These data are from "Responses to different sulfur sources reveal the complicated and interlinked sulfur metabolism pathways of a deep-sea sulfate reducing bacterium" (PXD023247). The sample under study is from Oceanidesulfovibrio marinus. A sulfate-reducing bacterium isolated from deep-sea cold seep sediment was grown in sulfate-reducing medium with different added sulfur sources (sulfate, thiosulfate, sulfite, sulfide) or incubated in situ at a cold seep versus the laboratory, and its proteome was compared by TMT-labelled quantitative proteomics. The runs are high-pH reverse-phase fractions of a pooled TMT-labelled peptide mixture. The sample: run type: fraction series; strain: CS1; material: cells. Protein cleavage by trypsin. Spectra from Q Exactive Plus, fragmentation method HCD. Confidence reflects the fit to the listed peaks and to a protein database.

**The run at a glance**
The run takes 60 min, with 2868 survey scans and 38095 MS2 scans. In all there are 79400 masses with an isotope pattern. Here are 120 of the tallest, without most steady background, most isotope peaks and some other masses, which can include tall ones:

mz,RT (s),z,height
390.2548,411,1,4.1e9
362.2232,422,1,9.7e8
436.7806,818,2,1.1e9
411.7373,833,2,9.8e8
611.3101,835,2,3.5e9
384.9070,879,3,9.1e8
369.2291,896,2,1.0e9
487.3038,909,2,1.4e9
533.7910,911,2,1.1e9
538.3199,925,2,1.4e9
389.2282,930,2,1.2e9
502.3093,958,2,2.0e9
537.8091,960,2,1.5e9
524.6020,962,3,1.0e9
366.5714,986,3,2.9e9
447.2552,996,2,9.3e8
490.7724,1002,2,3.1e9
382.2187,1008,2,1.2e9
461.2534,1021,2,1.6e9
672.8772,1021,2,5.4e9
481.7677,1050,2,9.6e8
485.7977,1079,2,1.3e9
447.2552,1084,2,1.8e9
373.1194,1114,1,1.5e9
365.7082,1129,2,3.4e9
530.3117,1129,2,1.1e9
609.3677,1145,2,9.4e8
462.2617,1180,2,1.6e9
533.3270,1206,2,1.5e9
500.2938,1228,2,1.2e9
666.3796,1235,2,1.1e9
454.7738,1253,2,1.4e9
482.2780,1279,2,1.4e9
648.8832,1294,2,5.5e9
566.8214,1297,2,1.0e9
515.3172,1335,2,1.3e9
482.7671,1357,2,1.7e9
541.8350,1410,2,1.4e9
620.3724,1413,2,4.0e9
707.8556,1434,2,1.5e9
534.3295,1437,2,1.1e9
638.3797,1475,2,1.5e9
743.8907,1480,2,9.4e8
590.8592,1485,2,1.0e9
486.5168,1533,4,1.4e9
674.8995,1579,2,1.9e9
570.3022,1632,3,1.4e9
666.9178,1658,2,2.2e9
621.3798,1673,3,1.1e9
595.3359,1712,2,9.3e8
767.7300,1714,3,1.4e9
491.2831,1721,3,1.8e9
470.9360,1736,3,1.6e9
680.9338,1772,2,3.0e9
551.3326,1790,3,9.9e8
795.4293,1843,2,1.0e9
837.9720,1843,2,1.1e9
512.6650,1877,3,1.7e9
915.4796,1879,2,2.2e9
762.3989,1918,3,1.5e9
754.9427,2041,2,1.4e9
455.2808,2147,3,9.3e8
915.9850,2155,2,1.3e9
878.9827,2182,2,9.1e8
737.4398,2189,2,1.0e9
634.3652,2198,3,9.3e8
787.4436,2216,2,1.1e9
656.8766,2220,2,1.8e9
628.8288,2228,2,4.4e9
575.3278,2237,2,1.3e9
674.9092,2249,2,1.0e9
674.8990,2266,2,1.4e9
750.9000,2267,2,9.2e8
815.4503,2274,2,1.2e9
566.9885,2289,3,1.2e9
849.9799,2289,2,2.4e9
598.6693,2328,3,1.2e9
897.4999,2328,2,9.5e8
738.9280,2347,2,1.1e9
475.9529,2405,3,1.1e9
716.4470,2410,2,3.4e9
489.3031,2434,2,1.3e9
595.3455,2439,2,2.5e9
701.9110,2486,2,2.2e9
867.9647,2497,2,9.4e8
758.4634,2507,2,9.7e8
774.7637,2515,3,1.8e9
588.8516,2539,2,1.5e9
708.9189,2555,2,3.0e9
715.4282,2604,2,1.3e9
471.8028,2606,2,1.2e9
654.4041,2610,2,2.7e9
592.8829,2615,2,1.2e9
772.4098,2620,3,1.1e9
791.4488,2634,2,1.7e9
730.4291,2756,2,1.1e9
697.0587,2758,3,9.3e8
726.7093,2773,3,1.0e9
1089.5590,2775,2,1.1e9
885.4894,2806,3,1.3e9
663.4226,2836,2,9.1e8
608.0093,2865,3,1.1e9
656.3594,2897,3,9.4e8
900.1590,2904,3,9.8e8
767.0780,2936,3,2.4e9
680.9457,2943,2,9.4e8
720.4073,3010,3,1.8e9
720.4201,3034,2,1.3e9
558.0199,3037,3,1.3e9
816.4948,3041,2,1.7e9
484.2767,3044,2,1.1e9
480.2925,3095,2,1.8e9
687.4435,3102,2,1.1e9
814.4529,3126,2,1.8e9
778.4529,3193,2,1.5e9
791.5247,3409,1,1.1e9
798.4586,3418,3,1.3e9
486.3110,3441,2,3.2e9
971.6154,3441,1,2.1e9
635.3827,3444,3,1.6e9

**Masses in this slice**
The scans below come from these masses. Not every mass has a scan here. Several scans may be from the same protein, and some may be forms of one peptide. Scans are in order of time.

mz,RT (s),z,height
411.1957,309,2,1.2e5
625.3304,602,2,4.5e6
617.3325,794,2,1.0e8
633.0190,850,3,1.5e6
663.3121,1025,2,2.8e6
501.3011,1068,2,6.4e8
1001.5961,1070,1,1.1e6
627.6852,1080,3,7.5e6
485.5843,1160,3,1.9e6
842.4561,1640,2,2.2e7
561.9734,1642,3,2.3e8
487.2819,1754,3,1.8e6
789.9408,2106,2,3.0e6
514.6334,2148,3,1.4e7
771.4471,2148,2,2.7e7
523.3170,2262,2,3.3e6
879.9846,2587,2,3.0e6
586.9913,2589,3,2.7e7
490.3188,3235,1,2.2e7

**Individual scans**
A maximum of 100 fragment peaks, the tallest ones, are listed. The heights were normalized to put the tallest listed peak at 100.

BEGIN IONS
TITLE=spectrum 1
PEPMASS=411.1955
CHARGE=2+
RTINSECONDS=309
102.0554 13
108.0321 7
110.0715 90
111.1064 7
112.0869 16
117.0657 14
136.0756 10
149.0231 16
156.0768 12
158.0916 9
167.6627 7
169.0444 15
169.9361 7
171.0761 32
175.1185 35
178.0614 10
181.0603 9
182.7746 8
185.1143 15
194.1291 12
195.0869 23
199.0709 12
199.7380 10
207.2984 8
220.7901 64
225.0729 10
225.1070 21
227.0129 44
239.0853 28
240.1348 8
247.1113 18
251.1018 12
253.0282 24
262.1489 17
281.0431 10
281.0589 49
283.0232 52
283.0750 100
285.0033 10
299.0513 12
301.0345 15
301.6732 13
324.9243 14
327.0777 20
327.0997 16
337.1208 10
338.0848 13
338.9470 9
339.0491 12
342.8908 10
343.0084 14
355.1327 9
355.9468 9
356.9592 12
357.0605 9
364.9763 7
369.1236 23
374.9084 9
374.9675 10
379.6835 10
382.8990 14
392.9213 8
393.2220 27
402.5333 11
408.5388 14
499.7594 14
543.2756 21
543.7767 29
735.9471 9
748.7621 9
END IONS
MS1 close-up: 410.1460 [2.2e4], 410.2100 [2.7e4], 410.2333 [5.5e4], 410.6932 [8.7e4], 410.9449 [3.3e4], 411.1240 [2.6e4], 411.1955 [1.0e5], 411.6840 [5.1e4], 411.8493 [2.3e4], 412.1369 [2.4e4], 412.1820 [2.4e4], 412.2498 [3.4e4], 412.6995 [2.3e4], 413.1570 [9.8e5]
Hits: unassigned

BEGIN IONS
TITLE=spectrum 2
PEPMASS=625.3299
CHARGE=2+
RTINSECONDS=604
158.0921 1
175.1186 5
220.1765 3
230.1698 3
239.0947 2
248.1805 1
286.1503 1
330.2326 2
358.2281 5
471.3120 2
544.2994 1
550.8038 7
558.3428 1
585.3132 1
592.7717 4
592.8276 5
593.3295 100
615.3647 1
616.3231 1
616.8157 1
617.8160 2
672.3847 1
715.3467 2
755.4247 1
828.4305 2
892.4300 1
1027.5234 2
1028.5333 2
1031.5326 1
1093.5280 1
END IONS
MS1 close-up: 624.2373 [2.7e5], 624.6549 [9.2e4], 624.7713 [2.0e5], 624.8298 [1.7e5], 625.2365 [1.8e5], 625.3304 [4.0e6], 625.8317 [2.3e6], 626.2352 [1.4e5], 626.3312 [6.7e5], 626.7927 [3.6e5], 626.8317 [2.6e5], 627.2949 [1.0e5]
Hits: {"[TMT6plex]-QLSGGM[Oxidation]QQR": 0.90}
Source protein: Glycine betaine/L-proline ABC transporter ATP-binding protein (DQK91_00750, A0A6P1ZPP9)
Assignments:
158.0921	y1-NH3
175.1186	y1
230.1698	tag ion
286.1503	y2-NH3
330.2326	a1
358.2281	b1
471.3120	b2
558.3428	b3
593.3295	prec-CH4SO++
615.3647	b4
616.3231	prec-H2O++
616.8157	prec-NH3++
672.3847	b5
715.3467	y7-CH4SO
755.4247	b6-CH4SO
828.4305	y8-CH4SO
892.4300	y8

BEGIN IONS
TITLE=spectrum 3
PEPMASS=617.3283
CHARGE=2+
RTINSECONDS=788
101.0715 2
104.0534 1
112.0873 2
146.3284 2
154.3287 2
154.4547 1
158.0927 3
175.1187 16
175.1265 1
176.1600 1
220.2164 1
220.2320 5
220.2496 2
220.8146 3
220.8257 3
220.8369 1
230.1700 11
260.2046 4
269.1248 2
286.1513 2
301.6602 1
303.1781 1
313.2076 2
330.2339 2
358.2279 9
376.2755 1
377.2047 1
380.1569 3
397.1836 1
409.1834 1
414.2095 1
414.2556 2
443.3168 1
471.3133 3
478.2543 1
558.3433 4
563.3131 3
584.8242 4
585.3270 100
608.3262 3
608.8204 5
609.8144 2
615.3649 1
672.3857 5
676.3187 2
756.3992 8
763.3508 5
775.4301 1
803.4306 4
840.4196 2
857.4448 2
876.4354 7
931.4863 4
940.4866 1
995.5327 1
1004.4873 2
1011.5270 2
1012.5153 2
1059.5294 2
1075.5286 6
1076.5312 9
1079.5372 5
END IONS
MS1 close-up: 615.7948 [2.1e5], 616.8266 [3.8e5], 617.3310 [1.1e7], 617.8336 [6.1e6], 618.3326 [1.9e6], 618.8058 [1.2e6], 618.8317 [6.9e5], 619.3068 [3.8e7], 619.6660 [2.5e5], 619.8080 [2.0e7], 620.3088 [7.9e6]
Against scan 2, this peptide measures about 16.00 Da lighter. The peaks in common include that scan's b1, b2, b3, b4, b5 and y1. Moved by the same mass: scan 2's y8 to 876.4354.
Hits: {"[TMT6plex]-QLSGGMQQR": 0.90}
Source protein: Glycine betaine/L-proline ABC transporter ATP-binding protein (DQK91_00750, A0A6P1ZPP9)
Assignments:
101.0715	Q immonium
104.0534	M immonium
112.0873	R-NH3 immonium
158.0927	y1-NH3
175.1187	y1
230.1700	tag ion
286.1513	y2-NH3
303.1781	y2
330.2339	a1
358.2279	b1
414.2095	y3-NH3
443.3168	a2
471.3133	b2
558.3433	b3
608.3262	prec-H2O++
608.8204	prec-NH3++
615.3649	b4
672.3857	b5
676.3187	y6
763.3508	y7
775.4301	a6
803.4306	b6
876.4354	y8
931.4863	b7

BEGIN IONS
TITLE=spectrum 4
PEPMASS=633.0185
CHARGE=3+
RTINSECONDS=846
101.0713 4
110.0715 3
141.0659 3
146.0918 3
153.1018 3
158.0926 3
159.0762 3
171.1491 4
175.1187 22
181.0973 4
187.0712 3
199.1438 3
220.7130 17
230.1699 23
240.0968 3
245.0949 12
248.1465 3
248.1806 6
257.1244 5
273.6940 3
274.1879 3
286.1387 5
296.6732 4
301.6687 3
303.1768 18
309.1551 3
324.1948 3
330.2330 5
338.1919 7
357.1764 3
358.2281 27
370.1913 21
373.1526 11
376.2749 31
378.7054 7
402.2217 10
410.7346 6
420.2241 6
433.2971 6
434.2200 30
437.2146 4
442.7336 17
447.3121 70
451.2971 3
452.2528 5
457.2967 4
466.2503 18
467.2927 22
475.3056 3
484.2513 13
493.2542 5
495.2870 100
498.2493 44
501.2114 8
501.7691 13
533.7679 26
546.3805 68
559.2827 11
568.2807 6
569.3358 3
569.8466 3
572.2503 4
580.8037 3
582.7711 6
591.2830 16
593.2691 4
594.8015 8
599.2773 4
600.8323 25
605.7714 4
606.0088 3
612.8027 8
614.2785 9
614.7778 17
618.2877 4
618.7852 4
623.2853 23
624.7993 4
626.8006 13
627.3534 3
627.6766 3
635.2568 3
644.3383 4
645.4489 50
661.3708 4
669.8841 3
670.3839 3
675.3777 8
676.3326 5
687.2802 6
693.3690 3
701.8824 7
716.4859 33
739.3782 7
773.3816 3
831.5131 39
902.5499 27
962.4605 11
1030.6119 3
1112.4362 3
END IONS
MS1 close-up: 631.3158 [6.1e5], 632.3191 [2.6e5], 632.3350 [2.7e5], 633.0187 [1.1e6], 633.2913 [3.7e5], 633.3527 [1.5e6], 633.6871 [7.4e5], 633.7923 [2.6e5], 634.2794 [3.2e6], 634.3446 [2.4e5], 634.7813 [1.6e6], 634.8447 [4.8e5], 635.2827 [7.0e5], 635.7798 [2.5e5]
Hits: {"[TMT6plex]-QHPM[Oxidation]QQAN[Deamidated]AVVAK[TMT6plex]": 0.99}
Source protein: HPF/RaiA family ribosome-associated protein (DQK91_18340, A0A6P1ZBH0)
Assignments:
101.0713	Q immonium
110.0715	H immonium
159.0762	internal-AN[Deamidated]-CO
171.1491	internal-VV-CO
187.0712	internal-AN[Deamidated]
199.1438	internal-VV
230.1699	tag ion
245.0949	internal-PM[Oxidation]
248.1465	b2++
257.1244	internal-QQ
273.6940	y3++
286.1387	internal-N[Deamidated]AV
296.6732	b3++
330.2330	a1
357.1764	internal-AN[Deamidated]AV
358.2281	b1
370.1913	b4++
373.1526	internal-PM[Oxidation]Q
376.2749	y1
434.2200	b5++
447.3121	y2
467.2927	a2
495.2870	b2
498.2493	b6++
501.2114	internal-PM[Oxidation]QQ
533.7679	b7++
546.3805	y3
572.2503	internal-PM[Oxidation]QQA
582.7711	b8-NH3++
591.2830	b8++
618.2877	b9-NH3++
618.7852	b9-NH3++ M+1
626.8006	b9++
645.4489	y4
669.8841	y11-CH4SO++
670.3839	y11-CH4SO++ M+1
675.3777	b4-CH4SO
676.3326	b10++
687.2802	internal-PM[Oxidation]QQAN[Deamidated]
693.3690	y11-NH3++
701.8824	y11++
716.4859	y5
739.3782	b4
831.5131	y6
902.5499	y7
1030.6119	y8

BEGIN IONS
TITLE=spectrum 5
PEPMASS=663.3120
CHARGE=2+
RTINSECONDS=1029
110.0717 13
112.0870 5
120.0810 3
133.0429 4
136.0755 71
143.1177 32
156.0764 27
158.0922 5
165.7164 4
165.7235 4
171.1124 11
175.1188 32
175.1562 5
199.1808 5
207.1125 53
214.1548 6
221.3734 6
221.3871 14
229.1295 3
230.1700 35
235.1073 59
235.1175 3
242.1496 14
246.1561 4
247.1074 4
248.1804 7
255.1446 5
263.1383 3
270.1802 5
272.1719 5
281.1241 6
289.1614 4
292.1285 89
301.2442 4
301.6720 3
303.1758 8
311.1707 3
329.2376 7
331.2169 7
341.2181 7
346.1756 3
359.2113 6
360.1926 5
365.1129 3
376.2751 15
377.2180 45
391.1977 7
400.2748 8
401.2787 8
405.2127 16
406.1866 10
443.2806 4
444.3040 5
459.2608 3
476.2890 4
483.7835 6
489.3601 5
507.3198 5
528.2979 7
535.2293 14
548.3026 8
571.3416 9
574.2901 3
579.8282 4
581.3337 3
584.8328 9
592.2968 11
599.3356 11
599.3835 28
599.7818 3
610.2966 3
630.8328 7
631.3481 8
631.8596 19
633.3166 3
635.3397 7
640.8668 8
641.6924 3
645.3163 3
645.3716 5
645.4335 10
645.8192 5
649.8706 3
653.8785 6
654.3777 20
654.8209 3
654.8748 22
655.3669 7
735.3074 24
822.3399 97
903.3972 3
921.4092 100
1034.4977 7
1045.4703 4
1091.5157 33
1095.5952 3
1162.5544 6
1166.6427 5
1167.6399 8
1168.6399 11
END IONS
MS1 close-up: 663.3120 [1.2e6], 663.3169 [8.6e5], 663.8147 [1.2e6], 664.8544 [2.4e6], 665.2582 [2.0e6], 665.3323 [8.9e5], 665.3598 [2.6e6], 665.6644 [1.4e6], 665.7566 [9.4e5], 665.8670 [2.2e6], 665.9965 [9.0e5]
Hits: {"YAGIVSAEEC[Carbamidomethyl]AR": 0.99}
Source protein: Glycine betaine/L-proline ABC transporter ATP-binding protein (DQK91_00750, A0A6P1ZPP9)
Assignments:
112.0870	R-NH3 immonium
133.0429	C(cam) immonium
136.0755	Y immonium
143.1177	internal-GI-CO
158.0922	y1-NH3
171.1124	internal-GI
175.1188	y1
207.1125	a2
229.1295	y2-NH3
235.1073	b2
242.1496	internal-AGI
246.1561	y2
270.1802	internal-GIV
292.1285	b3
341.2181	internal-AGIV
377.2180	a4
405.2127	b4
406.1866	y3
535.2293	y4
735.3074	y6
822.3399	y7
903.3972	y8-H2O
921.4092	y8
1034.4977	y9
1091.5157	y10
1162.5544	y11

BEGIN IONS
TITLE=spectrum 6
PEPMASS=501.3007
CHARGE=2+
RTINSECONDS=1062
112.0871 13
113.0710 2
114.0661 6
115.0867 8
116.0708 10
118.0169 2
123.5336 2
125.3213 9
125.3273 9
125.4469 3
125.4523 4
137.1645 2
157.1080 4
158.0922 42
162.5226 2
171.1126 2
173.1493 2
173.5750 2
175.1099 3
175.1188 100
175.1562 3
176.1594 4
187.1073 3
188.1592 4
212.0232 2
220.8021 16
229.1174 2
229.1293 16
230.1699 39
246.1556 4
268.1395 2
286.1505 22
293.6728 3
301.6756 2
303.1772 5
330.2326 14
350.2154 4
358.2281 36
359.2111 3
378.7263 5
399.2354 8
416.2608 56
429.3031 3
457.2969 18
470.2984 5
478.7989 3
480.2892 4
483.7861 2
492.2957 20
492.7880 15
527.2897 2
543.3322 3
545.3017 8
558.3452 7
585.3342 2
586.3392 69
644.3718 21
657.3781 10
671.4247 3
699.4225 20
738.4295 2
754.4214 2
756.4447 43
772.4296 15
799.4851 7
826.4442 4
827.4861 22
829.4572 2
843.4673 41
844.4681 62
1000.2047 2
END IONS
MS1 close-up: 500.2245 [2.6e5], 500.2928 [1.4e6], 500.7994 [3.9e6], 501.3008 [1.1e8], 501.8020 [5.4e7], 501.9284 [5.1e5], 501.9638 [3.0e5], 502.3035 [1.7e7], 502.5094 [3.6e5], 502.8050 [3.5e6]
Hits: {"[TMT6plex]-QVELGAR": 0.99}
Source protein: Glycine betaine/L-proline ABC transporter ATP-binding protein (DQK91_00750, A0A6P1ZPP9)
Assignments:
112.0871	R-NH3 immonium
157.1080	y1-H2O
158.0922	y1-NH3
171.1126	internal-LG
175.1188	y1
229.1174	internal-VE
229.1293	y2-NH3
230.1699	tag ion
246.1556	y2
286.1505	y3-NH3
303.1772	y3
330.2326	a1
358.2281	b1
399.2354	y4-NH3
416.2608	y4
429.3031	a2
457.2969	b2
492.2957	prec-H2O++
492.7880	prec-NH3++
527.2897	y5-H2O
545.3017	y5
558.3452	a3
586.3392	b3
644.3718	y6
671.4247	a4
699.4225	b4
738.4295	b5-H2O
756.4447	b5
799.4851	a6
827.4861	b6

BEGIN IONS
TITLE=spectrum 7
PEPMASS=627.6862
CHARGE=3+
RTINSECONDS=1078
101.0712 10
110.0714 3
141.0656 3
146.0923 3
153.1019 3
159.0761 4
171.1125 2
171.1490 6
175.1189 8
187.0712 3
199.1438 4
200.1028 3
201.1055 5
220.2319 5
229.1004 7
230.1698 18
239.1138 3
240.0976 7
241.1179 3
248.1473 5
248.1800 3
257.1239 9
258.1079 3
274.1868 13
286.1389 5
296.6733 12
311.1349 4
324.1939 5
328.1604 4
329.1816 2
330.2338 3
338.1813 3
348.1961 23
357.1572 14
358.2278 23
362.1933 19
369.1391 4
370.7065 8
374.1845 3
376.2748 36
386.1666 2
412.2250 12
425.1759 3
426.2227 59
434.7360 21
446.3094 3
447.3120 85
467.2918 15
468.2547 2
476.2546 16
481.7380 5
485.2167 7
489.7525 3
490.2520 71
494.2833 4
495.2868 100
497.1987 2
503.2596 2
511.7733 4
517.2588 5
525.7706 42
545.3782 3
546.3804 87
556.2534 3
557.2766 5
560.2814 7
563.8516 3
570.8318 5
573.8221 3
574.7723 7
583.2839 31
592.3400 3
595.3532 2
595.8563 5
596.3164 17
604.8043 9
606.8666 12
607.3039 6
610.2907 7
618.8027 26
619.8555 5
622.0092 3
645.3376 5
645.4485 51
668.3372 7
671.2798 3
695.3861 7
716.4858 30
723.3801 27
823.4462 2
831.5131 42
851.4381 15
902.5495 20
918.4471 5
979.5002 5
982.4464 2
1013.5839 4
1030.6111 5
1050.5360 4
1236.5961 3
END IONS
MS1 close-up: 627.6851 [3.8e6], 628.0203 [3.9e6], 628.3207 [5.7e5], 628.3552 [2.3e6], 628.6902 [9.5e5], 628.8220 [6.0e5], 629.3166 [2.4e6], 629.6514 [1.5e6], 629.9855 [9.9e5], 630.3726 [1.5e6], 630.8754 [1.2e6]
Against scan 4, the neutral mass is about 16.00 Da lighter. Recurring here: that scan's y1, y2, y3, y4, y5, y6, y7 and y8. Moved by the same mass, divided by the ion's charge: that scan's b4 to 723.3801, b4++ to 362.1933, b5++ to 426.2227, b6++ to 490.2520, b7++ to 525.7706.
Hits: {"[TMT6plex]-QHPMQQAN[Deamidated]AVVAK[TMT6plex]": 0.99}
Source protein: HPF/RaiA family ribosome-associated protein (DQK91_18340, A0A6P1ZBH0)
Assignments:
101.0712	Q immonium
110.0714	H immonium
159.0761	internal-AN[Deamidated]-CO
171.1125	internal-AV
171.1490	internal-VV-CO
187.0712	internal-AN[Deamidated]
199.1438	internal-VV
200.1028	internal-QA
201.1055	internal-PM-CO
229.1004	internal-PM
230.1698	tag ion
248.1473	b2++
257.1239	internal-QQ
258.1079	internal-AN[Deamidated]A
286.1389	internal-N[Deamidated]AV
296.6733	b3++
328.1604	internal-QQA
330.2338	a1
357.1572	internal-PMQ
358.2278	b1
362.1933	b4++
376.2748	y1
386.1666	internal-QAN[Deamidated]A
426.2227	b5++
447.3120	y2
467.2918	a2
481.7380	b6-NH3++
485.2167	internal-PMQQ
490.2520	b6++
495.2868	b2
517.2588	b7-NH3++
525.7706	b7++
546.3804	y3
556.2534	internal-PMQQA
574.7723	b8-NH3++
583.2839	b8++
592.3400	b3
610.2907	b9-NH3++
618.8027	b9++
622.0092	prec-NH3+++
645.4485	y4
668.3372	b10++
671.2798	internal-PMQQAN[Deamidated]
695.3861	a4
716.4858	y5
723.3801	b4
823.4462	a5
831.5131	y6
851.4381	b5
902.5495	y7
979.5002	b6
1013.5839	y8-NH3
1030.6111	y8
1050.5360	b7
1236.5961	b9

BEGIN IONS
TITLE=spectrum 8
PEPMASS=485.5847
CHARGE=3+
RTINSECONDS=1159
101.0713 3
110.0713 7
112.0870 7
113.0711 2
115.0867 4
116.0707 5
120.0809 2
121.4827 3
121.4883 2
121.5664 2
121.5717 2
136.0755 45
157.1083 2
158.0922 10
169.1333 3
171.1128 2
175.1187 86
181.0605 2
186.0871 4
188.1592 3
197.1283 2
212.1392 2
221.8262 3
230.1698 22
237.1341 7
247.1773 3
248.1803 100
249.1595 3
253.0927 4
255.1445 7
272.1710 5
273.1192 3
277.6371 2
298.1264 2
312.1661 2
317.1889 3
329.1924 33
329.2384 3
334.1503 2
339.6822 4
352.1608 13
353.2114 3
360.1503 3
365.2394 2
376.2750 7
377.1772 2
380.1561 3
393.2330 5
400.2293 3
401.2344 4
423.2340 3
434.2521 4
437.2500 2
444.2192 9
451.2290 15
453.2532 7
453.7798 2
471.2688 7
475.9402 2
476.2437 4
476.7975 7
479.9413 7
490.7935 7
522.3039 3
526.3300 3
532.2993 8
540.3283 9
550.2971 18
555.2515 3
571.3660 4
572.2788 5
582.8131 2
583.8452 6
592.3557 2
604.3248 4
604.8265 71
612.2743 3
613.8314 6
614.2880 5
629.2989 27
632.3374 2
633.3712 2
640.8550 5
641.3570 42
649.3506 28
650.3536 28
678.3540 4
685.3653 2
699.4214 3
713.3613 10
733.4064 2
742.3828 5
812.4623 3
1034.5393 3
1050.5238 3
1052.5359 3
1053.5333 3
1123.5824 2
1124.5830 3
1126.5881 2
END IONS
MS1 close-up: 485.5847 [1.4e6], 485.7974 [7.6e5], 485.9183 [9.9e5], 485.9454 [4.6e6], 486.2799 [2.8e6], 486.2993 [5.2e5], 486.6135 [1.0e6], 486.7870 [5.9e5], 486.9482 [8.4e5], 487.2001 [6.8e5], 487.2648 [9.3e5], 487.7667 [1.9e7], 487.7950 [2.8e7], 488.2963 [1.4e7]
Hits: {"VHDVVYLGQDGPR": 0.99}
Source protein: Glycine betaine/L-proline ABC transporter ATP-binding protein (DQK91_00750, A0A6P1ZPP9)
Assignments:
101.0713	Q immonium
110.0713	H immonium
112.0870	R-NH3 immonium
136.0755	Y immonium
157.1083	y1-H2O
158.0922	y1-NH3
175.1187	y1
237.1341	b2
255.1445	y2-NH3
272.1710	y2
277.6371	y5-H2O++
312.1661	y3-NH3
329.1924	y3
334.1503	b3-H2O
352.1608	b3
423.2340	a4
444.2192	y4
451.2290	b4
522.3039	a5
550.2971	b5
555.2515	y5-NH3
572.2788	y5
612.2743	y6-NH3
629.2989	y6
685.3653	a6
713.3613	b6
742.3828	y7

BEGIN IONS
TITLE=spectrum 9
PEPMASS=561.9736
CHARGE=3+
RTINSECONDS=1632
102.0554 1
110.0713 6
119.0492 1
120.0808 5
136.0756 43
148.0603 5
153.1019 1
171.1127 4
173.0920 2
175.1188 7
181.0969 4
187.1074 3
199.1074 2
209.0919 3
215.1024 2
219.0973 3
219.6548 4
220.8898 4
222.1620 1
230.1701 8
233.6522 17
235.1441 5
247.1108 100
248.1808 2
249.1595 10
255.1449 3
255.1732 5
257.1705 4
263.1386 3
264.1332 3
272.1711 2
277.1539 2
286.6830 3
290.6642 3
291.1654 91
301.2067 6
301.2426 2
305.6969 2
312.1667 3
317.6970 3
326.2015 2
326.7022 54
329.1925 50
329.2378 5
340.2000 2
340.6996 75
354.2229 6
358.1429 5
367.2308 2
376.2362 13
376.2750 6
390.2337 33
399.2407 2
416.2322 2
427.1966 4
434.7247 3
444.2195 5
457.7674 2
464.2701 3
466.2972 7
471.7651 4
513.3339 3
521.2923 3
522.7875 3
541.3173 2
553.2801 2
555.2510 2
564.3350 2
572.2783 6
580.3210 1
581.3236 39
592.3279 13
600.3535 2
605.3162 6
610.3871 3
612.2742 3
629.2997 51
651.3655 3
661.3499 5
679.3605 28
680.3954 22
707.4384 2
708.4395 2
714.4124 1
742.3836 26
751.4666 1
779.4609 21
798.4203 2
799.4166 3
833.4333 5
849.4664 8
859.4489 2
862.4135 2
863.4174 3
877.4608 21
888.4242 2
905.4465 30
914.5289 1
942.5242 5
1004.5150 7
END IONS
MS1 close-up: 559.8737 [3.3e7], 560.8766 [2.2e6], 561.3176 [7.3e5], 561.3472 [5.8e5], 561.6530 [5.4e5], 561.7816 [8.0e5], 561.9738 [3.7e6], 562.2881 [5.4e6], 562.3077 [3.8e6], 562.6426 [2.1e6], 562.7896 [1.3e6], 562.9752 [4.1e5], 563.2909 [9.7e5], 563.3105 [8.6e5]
Against scan 8, the neutral mass is about 229.17 Da heavier. The peaks in common include scan 8's y1, y2, y3, y4, y5, y6 and y7. Shifted by that mass: scan 8's b2 to 466.2972, b3 to 581.3236, b4 to 680.3954, b5 to 779.4609, b6 to 942.5242.
Hits: {"[TMT6plex]-VHDVVYLGQDGPR": 0.99}
Source protein: Glycine betaine/L-proline ABC transporter ATP-binding protein (DQK91_00750, A0A6P1ZPP9)
Assignments:
110.0713	H immonium
136.0756	Y immonium
171.1127	internal-LG
175.1188	y1
187.1074	internal-DV-CO
215.1024	internal-DV
230.1701	tag ion
233.6522	b2++
235.1441	internal-VY-CO
249.1595	internal-YL-CO
255.1449	y2-NH3
263.1386	internal-VY
272.1711	y2
277.1539	internal-YL
291.1654	b3++
301.2426	a1
312.1667	y3-NH3
329.1925	y3
329.2378	b1
340.6996	b4++
390.2337	b5++
427.1966	y4-NH3
444.2195	y4
466.2972	b2
471.7651	b6++
555.2510	y5-NH3
572.2783	y5
581.3236	b3
612.2742	y6-NH3
629.2997	y6
680.3954	b4
742.3836	y7
751.4666	a5
779.4609	b5
888.4242	y8-NH3
905.4465	y8
914.5289	a6
942.5242	b6
1004.5150	y9
Probable co-eluting peptide: [TMT6plex]-ALADM[Oxidation]DLPPHK[TMT6plex]/3 at m/z 561.32, with y1 376.2750, y2 513.3339, b4 600.3535, y3 610.3871, y4 707.4384, b6 862.4135

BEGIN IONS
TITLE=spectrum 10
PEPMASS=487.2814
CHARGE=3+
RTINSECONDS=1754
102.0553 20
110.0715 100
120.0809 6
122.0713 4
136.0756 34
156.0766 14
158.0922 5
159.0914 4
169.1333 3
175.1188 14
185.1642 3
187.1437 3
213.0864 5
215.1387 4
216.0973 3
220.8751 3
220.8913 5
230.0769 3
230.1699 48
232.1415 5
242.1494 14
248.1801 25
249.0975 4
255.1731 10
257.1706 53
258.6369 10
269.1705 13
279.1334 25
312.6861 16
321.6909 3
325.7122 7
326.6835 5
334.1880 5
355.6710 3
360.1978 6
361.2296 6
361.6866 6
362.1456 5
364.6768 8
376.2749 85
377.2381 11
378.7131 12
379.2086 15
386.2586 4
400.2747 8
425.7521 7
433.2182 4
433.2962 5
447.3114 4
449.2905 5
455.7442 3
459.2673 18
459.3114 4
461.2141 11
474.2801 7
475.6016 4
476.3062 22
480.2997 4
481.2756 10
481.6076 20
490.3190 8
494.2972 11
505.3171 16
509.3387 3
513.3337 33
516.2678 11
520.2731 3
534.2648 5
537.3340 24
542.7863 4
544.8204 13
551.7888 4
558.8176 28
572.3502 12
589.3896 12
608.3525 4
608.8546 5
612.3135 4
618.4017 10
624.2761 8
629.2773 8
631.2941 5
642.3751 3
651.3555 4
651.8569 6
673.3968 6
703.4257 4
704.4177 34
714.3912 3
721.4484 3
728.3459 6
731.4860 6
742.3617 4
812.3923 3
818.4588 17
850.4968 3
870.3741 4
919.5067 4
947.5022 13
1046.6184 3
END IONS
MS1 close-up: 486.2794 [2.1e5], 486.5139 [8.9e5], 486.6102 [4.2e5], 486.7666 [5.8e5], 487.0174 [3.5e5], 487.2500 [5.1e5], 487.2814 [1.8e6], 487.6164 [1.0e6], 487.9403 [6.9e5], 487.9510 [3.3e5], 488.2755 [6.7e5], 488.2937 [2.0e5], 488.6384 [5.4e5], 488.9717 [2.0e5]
Hits: {"[TMT6plex]-FVLDNEHK[TMT6plex]": 0.99}
Source protein: Glycine betaine/L-proline ABC transporter ATP-binding protein (DQK91_00750, A0A6P1ZPP9)
Assignments:
102.0553	E immonium
110.0715	H immonium
120.0809	F immonium
230.0769	internal-DN
230.1699	tag ion
257.1706	y2++
312.6861	y3-H2O++
321.6909	y3++
376.2749	y1
377.2381	b1
378.7131	y4++
476.3062	b2
481.2756	prec-H2O+++
481.6076	prec-NH3+++
513.3337	y2
542.7863	b7++
589.3896	b3
642.3751	y3
704.4177	b4
818.4588	b5
919.5067	a6
947.5022	b6

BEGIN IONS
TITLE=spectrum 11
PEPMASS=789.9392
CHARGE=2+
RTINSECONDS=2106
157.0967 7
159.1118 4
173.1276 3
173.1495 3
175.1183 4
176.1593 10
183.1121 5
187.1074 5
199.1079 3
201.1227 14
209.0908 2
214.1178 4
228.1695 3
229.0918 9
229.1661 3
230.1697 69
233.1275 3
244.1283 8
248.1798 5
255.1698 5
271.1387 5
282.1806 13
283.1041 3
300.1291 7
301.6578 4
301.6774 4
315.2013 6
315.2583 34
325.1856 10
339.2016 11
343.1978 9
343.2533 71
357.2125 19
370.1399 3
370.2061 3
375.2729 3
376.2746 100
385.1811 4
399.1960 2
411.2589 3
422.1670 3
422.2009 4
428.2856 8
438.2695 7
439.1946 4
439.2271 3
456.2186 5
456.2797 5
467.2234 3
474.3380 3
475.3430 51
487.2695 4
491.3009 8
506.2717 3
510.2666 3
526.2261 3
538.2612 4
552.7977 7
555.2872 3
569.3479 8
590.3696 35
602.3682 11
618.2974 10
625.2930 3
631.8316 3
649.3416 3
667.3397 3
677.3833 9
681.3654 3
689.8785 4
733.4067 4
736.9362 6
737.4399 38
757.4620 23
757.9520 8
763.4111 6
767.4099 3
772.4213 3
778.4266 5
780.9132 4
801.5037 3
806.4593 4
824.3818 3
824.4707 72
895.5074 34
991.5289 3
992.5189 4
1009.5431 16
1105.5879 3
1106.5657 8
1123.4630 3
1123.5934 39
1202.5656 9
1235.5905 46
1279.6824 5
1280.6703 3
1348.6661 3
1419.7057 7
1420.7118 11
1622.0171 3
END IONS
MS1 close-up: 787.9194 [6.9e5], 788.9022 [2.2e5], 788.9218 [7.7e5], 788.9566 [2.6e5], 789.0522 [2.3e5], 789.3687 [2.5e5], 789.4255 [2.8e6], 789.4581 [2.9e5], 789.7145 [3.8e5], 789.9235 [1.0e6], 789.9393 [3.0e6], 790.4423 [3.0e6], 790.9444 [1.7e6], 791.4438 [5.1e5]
Hits: {"LSVGVNNASFDVK[TMT6plex]": 0.99}
Source protein: Glycine betaine/L-proline ABC transporter ATP-binding protein (DQK91_00750, A0A6P1ZPP9)
Assignments:
157.0967	internal-VG
159.1118	internal-SV-CO
173.1276	a2
183.1121	b2-H2O
187.1074	internal-SV
201.1227	b2
214.1178	internal-VN
229.0918	internal-NN
230.1697	tag ion
244.1283	internal-SVG
271.1387	internal-GVN
282.1806	b3-H2O
300.1291	internal-NNA
339.2016	b4-H2O
343.1978	internal-SVGV
357.2125	b4
370.2061	internal-VGVN
376.2746	y1
385.1811	internal-GVNN
399.1960	internal-VNNA
428.2856	a5
438.2695	b5-H2O
456.2797	b5
475.3430	y2
590.3696	y3
631.8316	y10-NH3++
667.3397	b7-NH3
681.3654	y11-NH3++
689.8785	y11++
737.4399	y4
806.4593	y5-H2O
824.4707	y5
895.5074	y6
992.5189	y7-NH3
1009.5431	y7
1105.5879	y8-H2O
1106.5657	y8-NH3
1123.5934	y8
1279.6824	y10

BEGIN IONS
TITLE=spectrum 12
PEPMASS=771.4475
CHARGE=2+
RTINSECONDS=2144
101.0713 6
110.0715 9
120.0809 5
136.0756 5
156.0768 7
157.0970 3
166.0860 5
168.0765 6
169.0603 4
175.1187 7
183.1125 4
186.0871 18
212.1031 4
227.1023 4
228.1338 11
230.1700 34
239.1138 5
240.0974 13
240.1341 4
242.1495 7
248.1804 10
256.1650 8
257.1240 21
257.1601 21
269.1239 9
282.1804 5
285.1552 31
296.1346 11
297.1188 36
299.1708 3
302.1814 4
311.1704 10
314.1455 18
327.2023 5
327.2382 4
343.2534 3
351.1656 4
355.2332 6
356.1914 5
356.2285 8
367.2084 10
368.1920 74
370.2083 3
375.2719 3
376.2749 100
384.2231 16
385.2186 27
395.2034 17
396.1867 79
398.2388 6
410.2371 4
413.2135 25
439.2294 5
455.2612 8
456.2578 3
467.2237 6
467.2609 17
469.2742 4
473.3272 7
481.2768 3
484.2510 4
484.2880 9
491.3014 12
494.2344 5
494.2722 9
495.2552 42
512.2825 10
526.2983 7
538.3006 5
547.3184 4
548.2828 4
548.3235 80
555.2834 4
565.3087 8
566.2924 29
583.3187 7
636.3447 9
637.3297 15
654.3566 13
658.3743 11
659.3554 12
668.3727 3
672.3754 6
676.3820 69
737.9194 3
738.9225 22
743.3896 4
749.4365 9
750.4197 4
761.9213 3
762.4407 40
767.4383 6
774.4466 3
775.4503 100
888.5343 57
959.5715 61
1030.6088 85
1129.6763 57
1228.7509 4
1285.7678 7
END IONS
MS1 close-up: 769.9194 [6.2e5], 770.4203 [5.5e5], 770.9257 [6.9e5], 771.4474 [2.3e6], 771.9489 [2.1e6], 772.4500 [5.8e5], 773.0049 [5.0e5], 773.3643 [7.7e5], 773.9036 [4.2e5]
Hits: {"QGAGVVAAIVQGDK[TMT6plex]": 0.99}
Source protein: HPF/RaiA family ribosome-associated protein (DQK91_18340, A0A6P1ZBH0)
Assignments:
101.0713	a1
157.0970	internal-GV
168.0765	b2-H2O
169.0603	b2-NH3
186.0871	b2
228.1338	internal-VQ
230.1700	tag ion
239.1138	b3-H2O
240.0974	b3-NH3
242.1495	internal-VAA
256.1650	internal-GVV
257.1240	b3
285.1552	internal-VQG
296.1346	b4-H2O
297.1188	b4-NH3
314.1455	b4
327.2023	internal-AGVV
355.2332	internal-VAAI
376.2749	y1
385.2186	a5
395.2034	b5-H2O
396.1867	b5-NH3
398.2388	internal-IVQG
413.2135	b5
484.2880	a6
491.3014	y2
494.2722	b6-H2O
495.2552	b6-NH3
512.2825	b6
548.3235	y3
565.3087	b7-H2O
566.2924	b7-NH3
583.3187	b7
636.3447	b8-H2O
637.3297	b8-NH3
654.3566	b8
658.3743	y4-H2O
659.3554	y4-NH3
676.3820	y4
749.4365	b9-H2O
750.4197	b9-NH3
762.4407	prec-H2O++
767.4383	b9
775.4503	y5
888.5343	y6
959.5715	y7
1030.6088	y8
1129.6763	y9
1228.7509	y10
1285.7678	y11

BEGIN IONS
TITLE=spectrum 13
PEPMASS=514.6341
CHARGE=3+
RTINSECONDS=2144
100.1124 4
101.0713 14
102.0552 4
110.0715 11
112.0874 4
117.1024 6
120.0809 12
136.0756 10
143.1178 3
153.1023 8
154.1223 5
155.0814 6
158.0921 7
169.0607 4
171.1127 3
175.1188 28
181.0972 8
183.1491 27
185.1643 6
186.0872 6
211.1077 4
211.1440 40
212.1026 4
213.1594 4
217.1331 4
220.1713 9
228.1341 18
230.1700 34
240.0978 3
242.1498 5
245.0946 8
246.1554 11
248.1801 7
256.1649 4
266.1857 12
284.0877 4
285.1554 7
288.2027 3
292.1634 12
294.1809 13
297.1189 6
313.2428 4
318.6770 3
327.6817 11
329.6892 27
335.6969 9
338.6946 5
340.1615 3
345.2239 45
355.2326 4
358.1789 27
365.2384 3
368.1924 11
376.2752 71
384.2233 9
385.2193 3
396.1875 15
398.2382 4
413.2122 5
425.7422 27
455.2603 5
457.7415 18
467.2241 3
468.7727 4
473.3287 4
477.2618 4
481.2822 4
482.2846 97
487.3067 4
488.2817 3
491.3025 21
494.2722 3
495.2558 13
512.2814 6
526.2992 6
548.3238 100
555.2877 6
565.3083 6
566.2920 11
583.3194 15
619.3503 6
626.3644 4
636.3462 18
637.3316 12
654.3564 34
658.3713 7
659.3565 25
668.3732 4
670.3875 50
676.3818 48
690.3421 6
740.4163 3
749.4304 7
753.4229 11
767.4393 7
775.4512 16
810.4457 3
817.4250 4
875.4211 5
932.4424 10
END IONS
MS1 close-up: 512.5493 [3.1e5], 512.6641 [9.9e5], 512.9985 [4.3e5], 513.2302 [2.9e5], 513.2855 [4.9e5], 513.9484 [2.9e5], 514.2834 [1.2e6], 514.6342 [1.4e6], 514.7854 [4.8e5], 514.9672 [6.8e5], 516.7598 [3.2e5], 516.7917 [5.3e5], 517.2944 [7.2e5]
The same neutral mass as scan 12, at another charge and at about the same time. Recurring here: scan 12's b7, b8, b9, y1, y2, y3, y4 and y5.
Hits: {"QGAGVVAAIVQGDK[TMT6plex]": 0.99}
Source protein: HPF/RaiA family ribosome-associated protein (DQK91_18340, A0A6P1ZBH0)
Assignments:
101.0713	a1
143.1178	internal-VA-CO
158.0921	a2
169.0607	b2-NH3
171.1127	internal-VA
185.1643	internal-IV-CO
186.0872	b2
213.1594	internal-IV
228.1341	internal-VQ
230.1700	tag ion
240.0978	b3-NH3
242.1498	internal-VAA
246.1554	y2++
256.1649	internal-GVV
285.1554	internal-VQG
297.1189	b4-NH3
329.6892	y4-H2O++
338.6946	y4++
355.2326	internal-VAAI
376.2752	y1
385.2193	a5
396.1875	b5-NH3
398.2382	internal-IVQG
413.2122	b5
491.3025	y2
494.2722	b6-H2O
495.2558	b6-NH3
512.2814	b6
548.3238	y3
565.3083	b7-H2O
566.2920	b7-NH3
583.3194	b7
626.3644	a8
636.3462	b8-H2O
637.3316	b8-NH3
654.3564	b8
658.3713	y4-H2O
659.3565	y4-NH3
670.3875	y12-NH3++
676.3818	y4
749.4304	b9-H2O
767.4393	b9
775.4512	y5

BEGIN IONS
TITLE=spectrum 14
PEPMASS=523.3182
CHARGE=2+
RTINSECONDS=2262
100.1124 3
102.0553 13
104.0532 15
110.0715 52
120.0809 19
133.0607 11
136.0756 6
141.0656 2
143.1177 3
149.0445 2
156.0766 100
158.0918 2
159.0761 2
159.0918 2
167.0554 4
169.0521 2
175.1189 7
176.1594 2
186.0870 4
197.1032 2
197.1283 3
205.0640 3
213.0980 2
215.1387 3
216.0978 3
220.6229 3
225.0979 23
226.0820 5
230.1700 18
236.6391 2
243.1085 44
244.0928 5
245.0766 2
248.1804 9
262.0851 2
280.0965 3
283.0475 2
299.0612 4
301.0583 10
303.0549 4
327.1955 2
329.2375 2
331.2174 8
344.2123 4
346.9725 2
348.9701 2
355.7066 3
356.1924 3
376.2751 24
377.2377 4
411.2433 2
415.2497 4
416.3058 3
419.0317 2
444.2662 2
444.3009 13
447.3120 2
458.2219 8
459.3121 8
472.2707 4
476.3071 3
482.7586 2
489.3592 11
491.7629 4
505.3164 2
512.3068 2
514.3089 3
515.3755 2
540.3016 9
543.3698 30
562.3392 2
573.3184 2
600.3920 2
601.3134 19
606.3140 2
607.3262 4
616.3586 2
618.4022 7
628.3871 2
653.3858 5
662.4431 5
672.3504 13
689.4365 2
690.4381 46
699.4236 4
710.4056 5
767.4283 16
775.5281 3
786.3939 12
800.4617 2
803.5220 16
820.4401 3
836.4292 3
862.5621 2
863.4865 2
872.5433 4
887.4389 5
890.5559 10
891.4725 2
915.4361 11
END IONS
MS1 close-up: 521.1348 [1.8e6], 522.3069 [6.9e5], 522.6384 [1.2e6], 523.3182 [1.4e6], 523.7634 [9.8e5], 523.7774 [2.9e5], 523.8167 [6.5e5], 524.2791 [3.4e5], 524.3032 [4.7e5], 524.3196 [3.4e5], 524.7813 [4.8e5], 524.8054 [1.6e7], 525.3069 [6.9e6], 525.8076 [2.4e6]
Hits: {"[TMT6plex]-TIVFISH": 0.98}
Source protein: Glycine betaine/L-proline ABC transporter ATP-binding protein (DQK91_00750, A0A6P1ZPP9)
Assignments:
110.0715	H immonium
120.0809	F immonium
156.0766	y1
225.0979	y2-H2O
230.1700	tag ion
243.1085	y2
331.2174	b1
356.1924	y3
416.3058	a2
444.3009	b2
514.3089	prec-H2O++
515.3755	a3
543.3698	b3
662.4431	a4
690.4381	b4
775.5281	a5
803.5220	b5
862.5621	a6
872.5433	b6-H2O
890.5559	b6

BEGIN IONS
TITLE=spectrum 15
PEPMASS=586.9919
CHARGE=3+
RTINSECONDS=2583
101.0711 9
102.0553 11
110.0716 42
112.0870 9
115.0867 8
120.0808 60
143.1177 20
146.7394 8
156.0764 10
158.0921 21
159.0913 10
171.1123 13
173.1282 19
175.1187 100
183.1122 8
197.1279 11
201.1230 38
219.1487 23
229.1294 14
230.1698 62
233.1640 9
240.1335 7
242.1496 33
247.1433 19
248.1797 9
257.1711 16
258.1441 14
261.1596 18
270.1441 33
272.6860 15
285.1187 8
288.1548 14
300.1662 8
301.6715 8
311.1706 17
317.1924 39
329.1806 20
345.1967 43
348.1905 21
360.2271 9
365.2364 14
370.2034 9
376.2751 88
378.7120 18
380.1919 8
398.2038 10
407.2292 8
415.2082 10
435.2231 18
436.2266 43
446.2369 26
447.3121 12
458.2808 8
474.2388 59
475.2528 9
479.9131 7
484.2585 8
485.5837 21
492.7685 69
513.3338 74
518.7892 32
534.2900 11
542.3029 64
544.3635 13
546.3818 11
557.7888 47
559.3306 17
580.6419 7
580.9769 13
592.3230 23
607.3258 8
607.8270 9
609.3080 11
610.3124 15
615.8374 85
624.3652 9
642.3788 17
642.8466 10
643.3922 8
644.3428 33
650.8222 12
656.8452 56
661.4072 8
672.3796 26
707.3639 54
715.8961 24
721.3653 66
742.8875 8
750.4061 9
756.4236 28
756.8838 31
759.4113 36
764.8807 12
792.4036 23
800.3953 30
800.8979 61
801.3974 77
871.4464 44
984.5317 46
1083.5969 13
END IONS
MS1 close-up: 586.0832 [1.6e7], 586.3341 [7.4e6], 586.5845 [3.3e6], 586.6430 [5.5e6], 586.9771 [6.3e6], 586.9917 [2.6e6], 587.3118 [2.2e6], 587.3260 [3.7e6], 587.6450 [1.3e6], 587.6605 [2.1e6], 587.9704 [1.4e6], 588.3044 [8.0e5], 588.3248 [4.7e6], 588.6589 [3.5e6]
Compared with scan 10, the neutral mass is about 299.13 Da heavier. Recurring here: that scan's y1, y2, y2++, y3 and y4++.
Hits: {"AGLSSLFVLDNEHK[TMT6plex]": 0.99}
Source protein: Glycine betaine/L-proline ABC transporter ATP-binding protein (DQK91_00750, A0A6P1ZPP9)
Assignments:
101.0711	a2
102.0553	E immonium
110.0716	H immonium
120.0808	F immonium
230.1698	tag ion
240.1335	internal-GLS-H2O
242.1496	b3
257.1711	y2++
258.1441	internal-GLS
270.1441	internal-LSS-H2O
288.1548	internal-LSS
311.1706	b4-H2O
329.1806	b4
348.1905	internal-SLF
360.2271	internal-LFV
370.2034	y4-NH3++
376.2751	y1
378.7120	y4++
398.2038	b5-H2O
435.2231	internal-SSLF
436.2266	y5++
475.2528	internal-FVLD
484.2585	y6-NH3++
492.7685	y6++
513.3338	y2
542.3029	y7++
607.3258	y8-NH3++
607.8270	y8-NH3++ M+1
615.8374	y8++
624.3652	y3-H2O
642.3788	y3
672.3796	y9++
715.8961	y10++
750.4061	y11-H2O++
756.4236	y4
759.4113	y11++
871.4464	y5
984.5317	y6
1083.5969	y7

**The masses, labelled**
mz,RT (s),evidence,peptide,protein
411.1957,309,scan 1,no label,-
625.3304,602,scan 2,[TMT6plex]-QLSGGM[Oxidation]QQR,Glycine betaine/L-proline ABC transporter ATP-binding protein (A0A6P1ZPP9)
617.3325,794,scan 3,[TMT6plex]-QLSGGMQQR,Glycine betaine/L-proline ABC transporter ATP-binding protein (A0A6P1ZPP9)
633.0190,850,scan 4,[TMT6plex]-QHPM[Oxidation]QQAN[Deamidated]AVVAK[TMT6plex],HPF/RaiA family ribosome-associated protein (A0A6P1ZBH0)
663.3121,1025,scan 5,YAGIVSAEEC[Carbamidomethyl]AR,Glycine betaine/L-proline ABC transporter ATP-binding protein (A0A6P1ZPP9)
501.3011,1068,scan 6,[TMT6plex]-QVELGAR,Glycine betaine/L-proline ABC transporter ATP-binding protein (A0A6P1ZPP9)
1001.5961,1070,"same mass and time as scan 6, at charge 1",[TMT6plex]-QVELGAR,Glycine betaine/L-proline ABC transporter ATP-binding protein (A0A6P1ZPP9)
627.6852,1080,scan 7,[TMT6plex]-QHPMQQAN[Deamidated]AVVAK[TMT6plex],HPF/RaiA family ribosome-associated protein (A0A6P1ZBH0)
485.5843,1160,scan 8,VHDVVYLGQDGPR,Glycine betaine/L-proline ABC transporter ATP-binding protein (A0A6P1ZPP9)
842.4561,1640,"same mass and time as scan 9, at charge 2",[TMT6plex]-VHDVVYLGQDGPR,Glycine betaine/L-proline ABC transporter ATP-binding protein (A0A6P1ZPP9)
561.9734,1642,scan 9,[TMT6plex]-VHDVVYLGQDGPR,Glycine betaine/L-proline ABC transporter ATP-binding protein (A0A6P1ZPP9)
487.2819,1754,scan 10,[TMT6plex]-FVLDNEHK[TMT6plex],Glycine betaine/L-proline ABC transporter ATP-binding protein (A0A6P1ZPP9)
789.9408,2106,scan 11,LSVGVNNASFDVK[TMT6plex],Glycine betaine/L-proline ABC transporter ATP-binding protein (A0A6P1ZPP9)
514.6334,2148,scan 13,QGAGVVAAIVQGDK[TMT6plex],HPF/RaiA family ribosome-associated protein (A0A6P1ZBH0)
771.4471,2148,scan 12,QGAGVVAAIVQGDK[TMT6plex],HPF/RaiA family ribosome-associated protein (A0A6P1ZBH0)
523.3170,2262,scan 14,[TMT6plex]-TIVFISH,Glycine betaine/L-proline ABC transporter ATP-binding protein (A0A6P1ZPP9)
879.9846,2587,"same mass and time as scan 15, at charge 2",AGLSSLFVLDNEHK[TMT6plex],Glycine betaine/L-proline ABC transporter ATP-binding protein (A0A6P1ZPP9)
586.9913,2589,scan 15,AGLSSLFVLDNEHK[TMT6plex],Glycine betaine/L-proline ABC transporter ATP-binding protein (A0A6P1ZPP9)
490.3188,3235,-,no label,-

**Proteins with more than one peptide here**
- Scans 2, 3, 5, 6, 8, 9, 10, 11, 14 and 15: 8 peptides of Glycine betaine/L-proline ABC transporter ATP-binding protein (DQK91_00750, A0A6P1ZPP9). These scans cover residues 39-51, 163-171, 216-222, 282-294 and 303-335 of its 411 residues.
- Scans 4, 7, 12 and 13: 2 peptides of HPF/RaiA family ribosome-associated protein (DQK91_18340, A0A6P1ZBH0). These scans cover residues 114-126 and 161-174 of its 189 residues.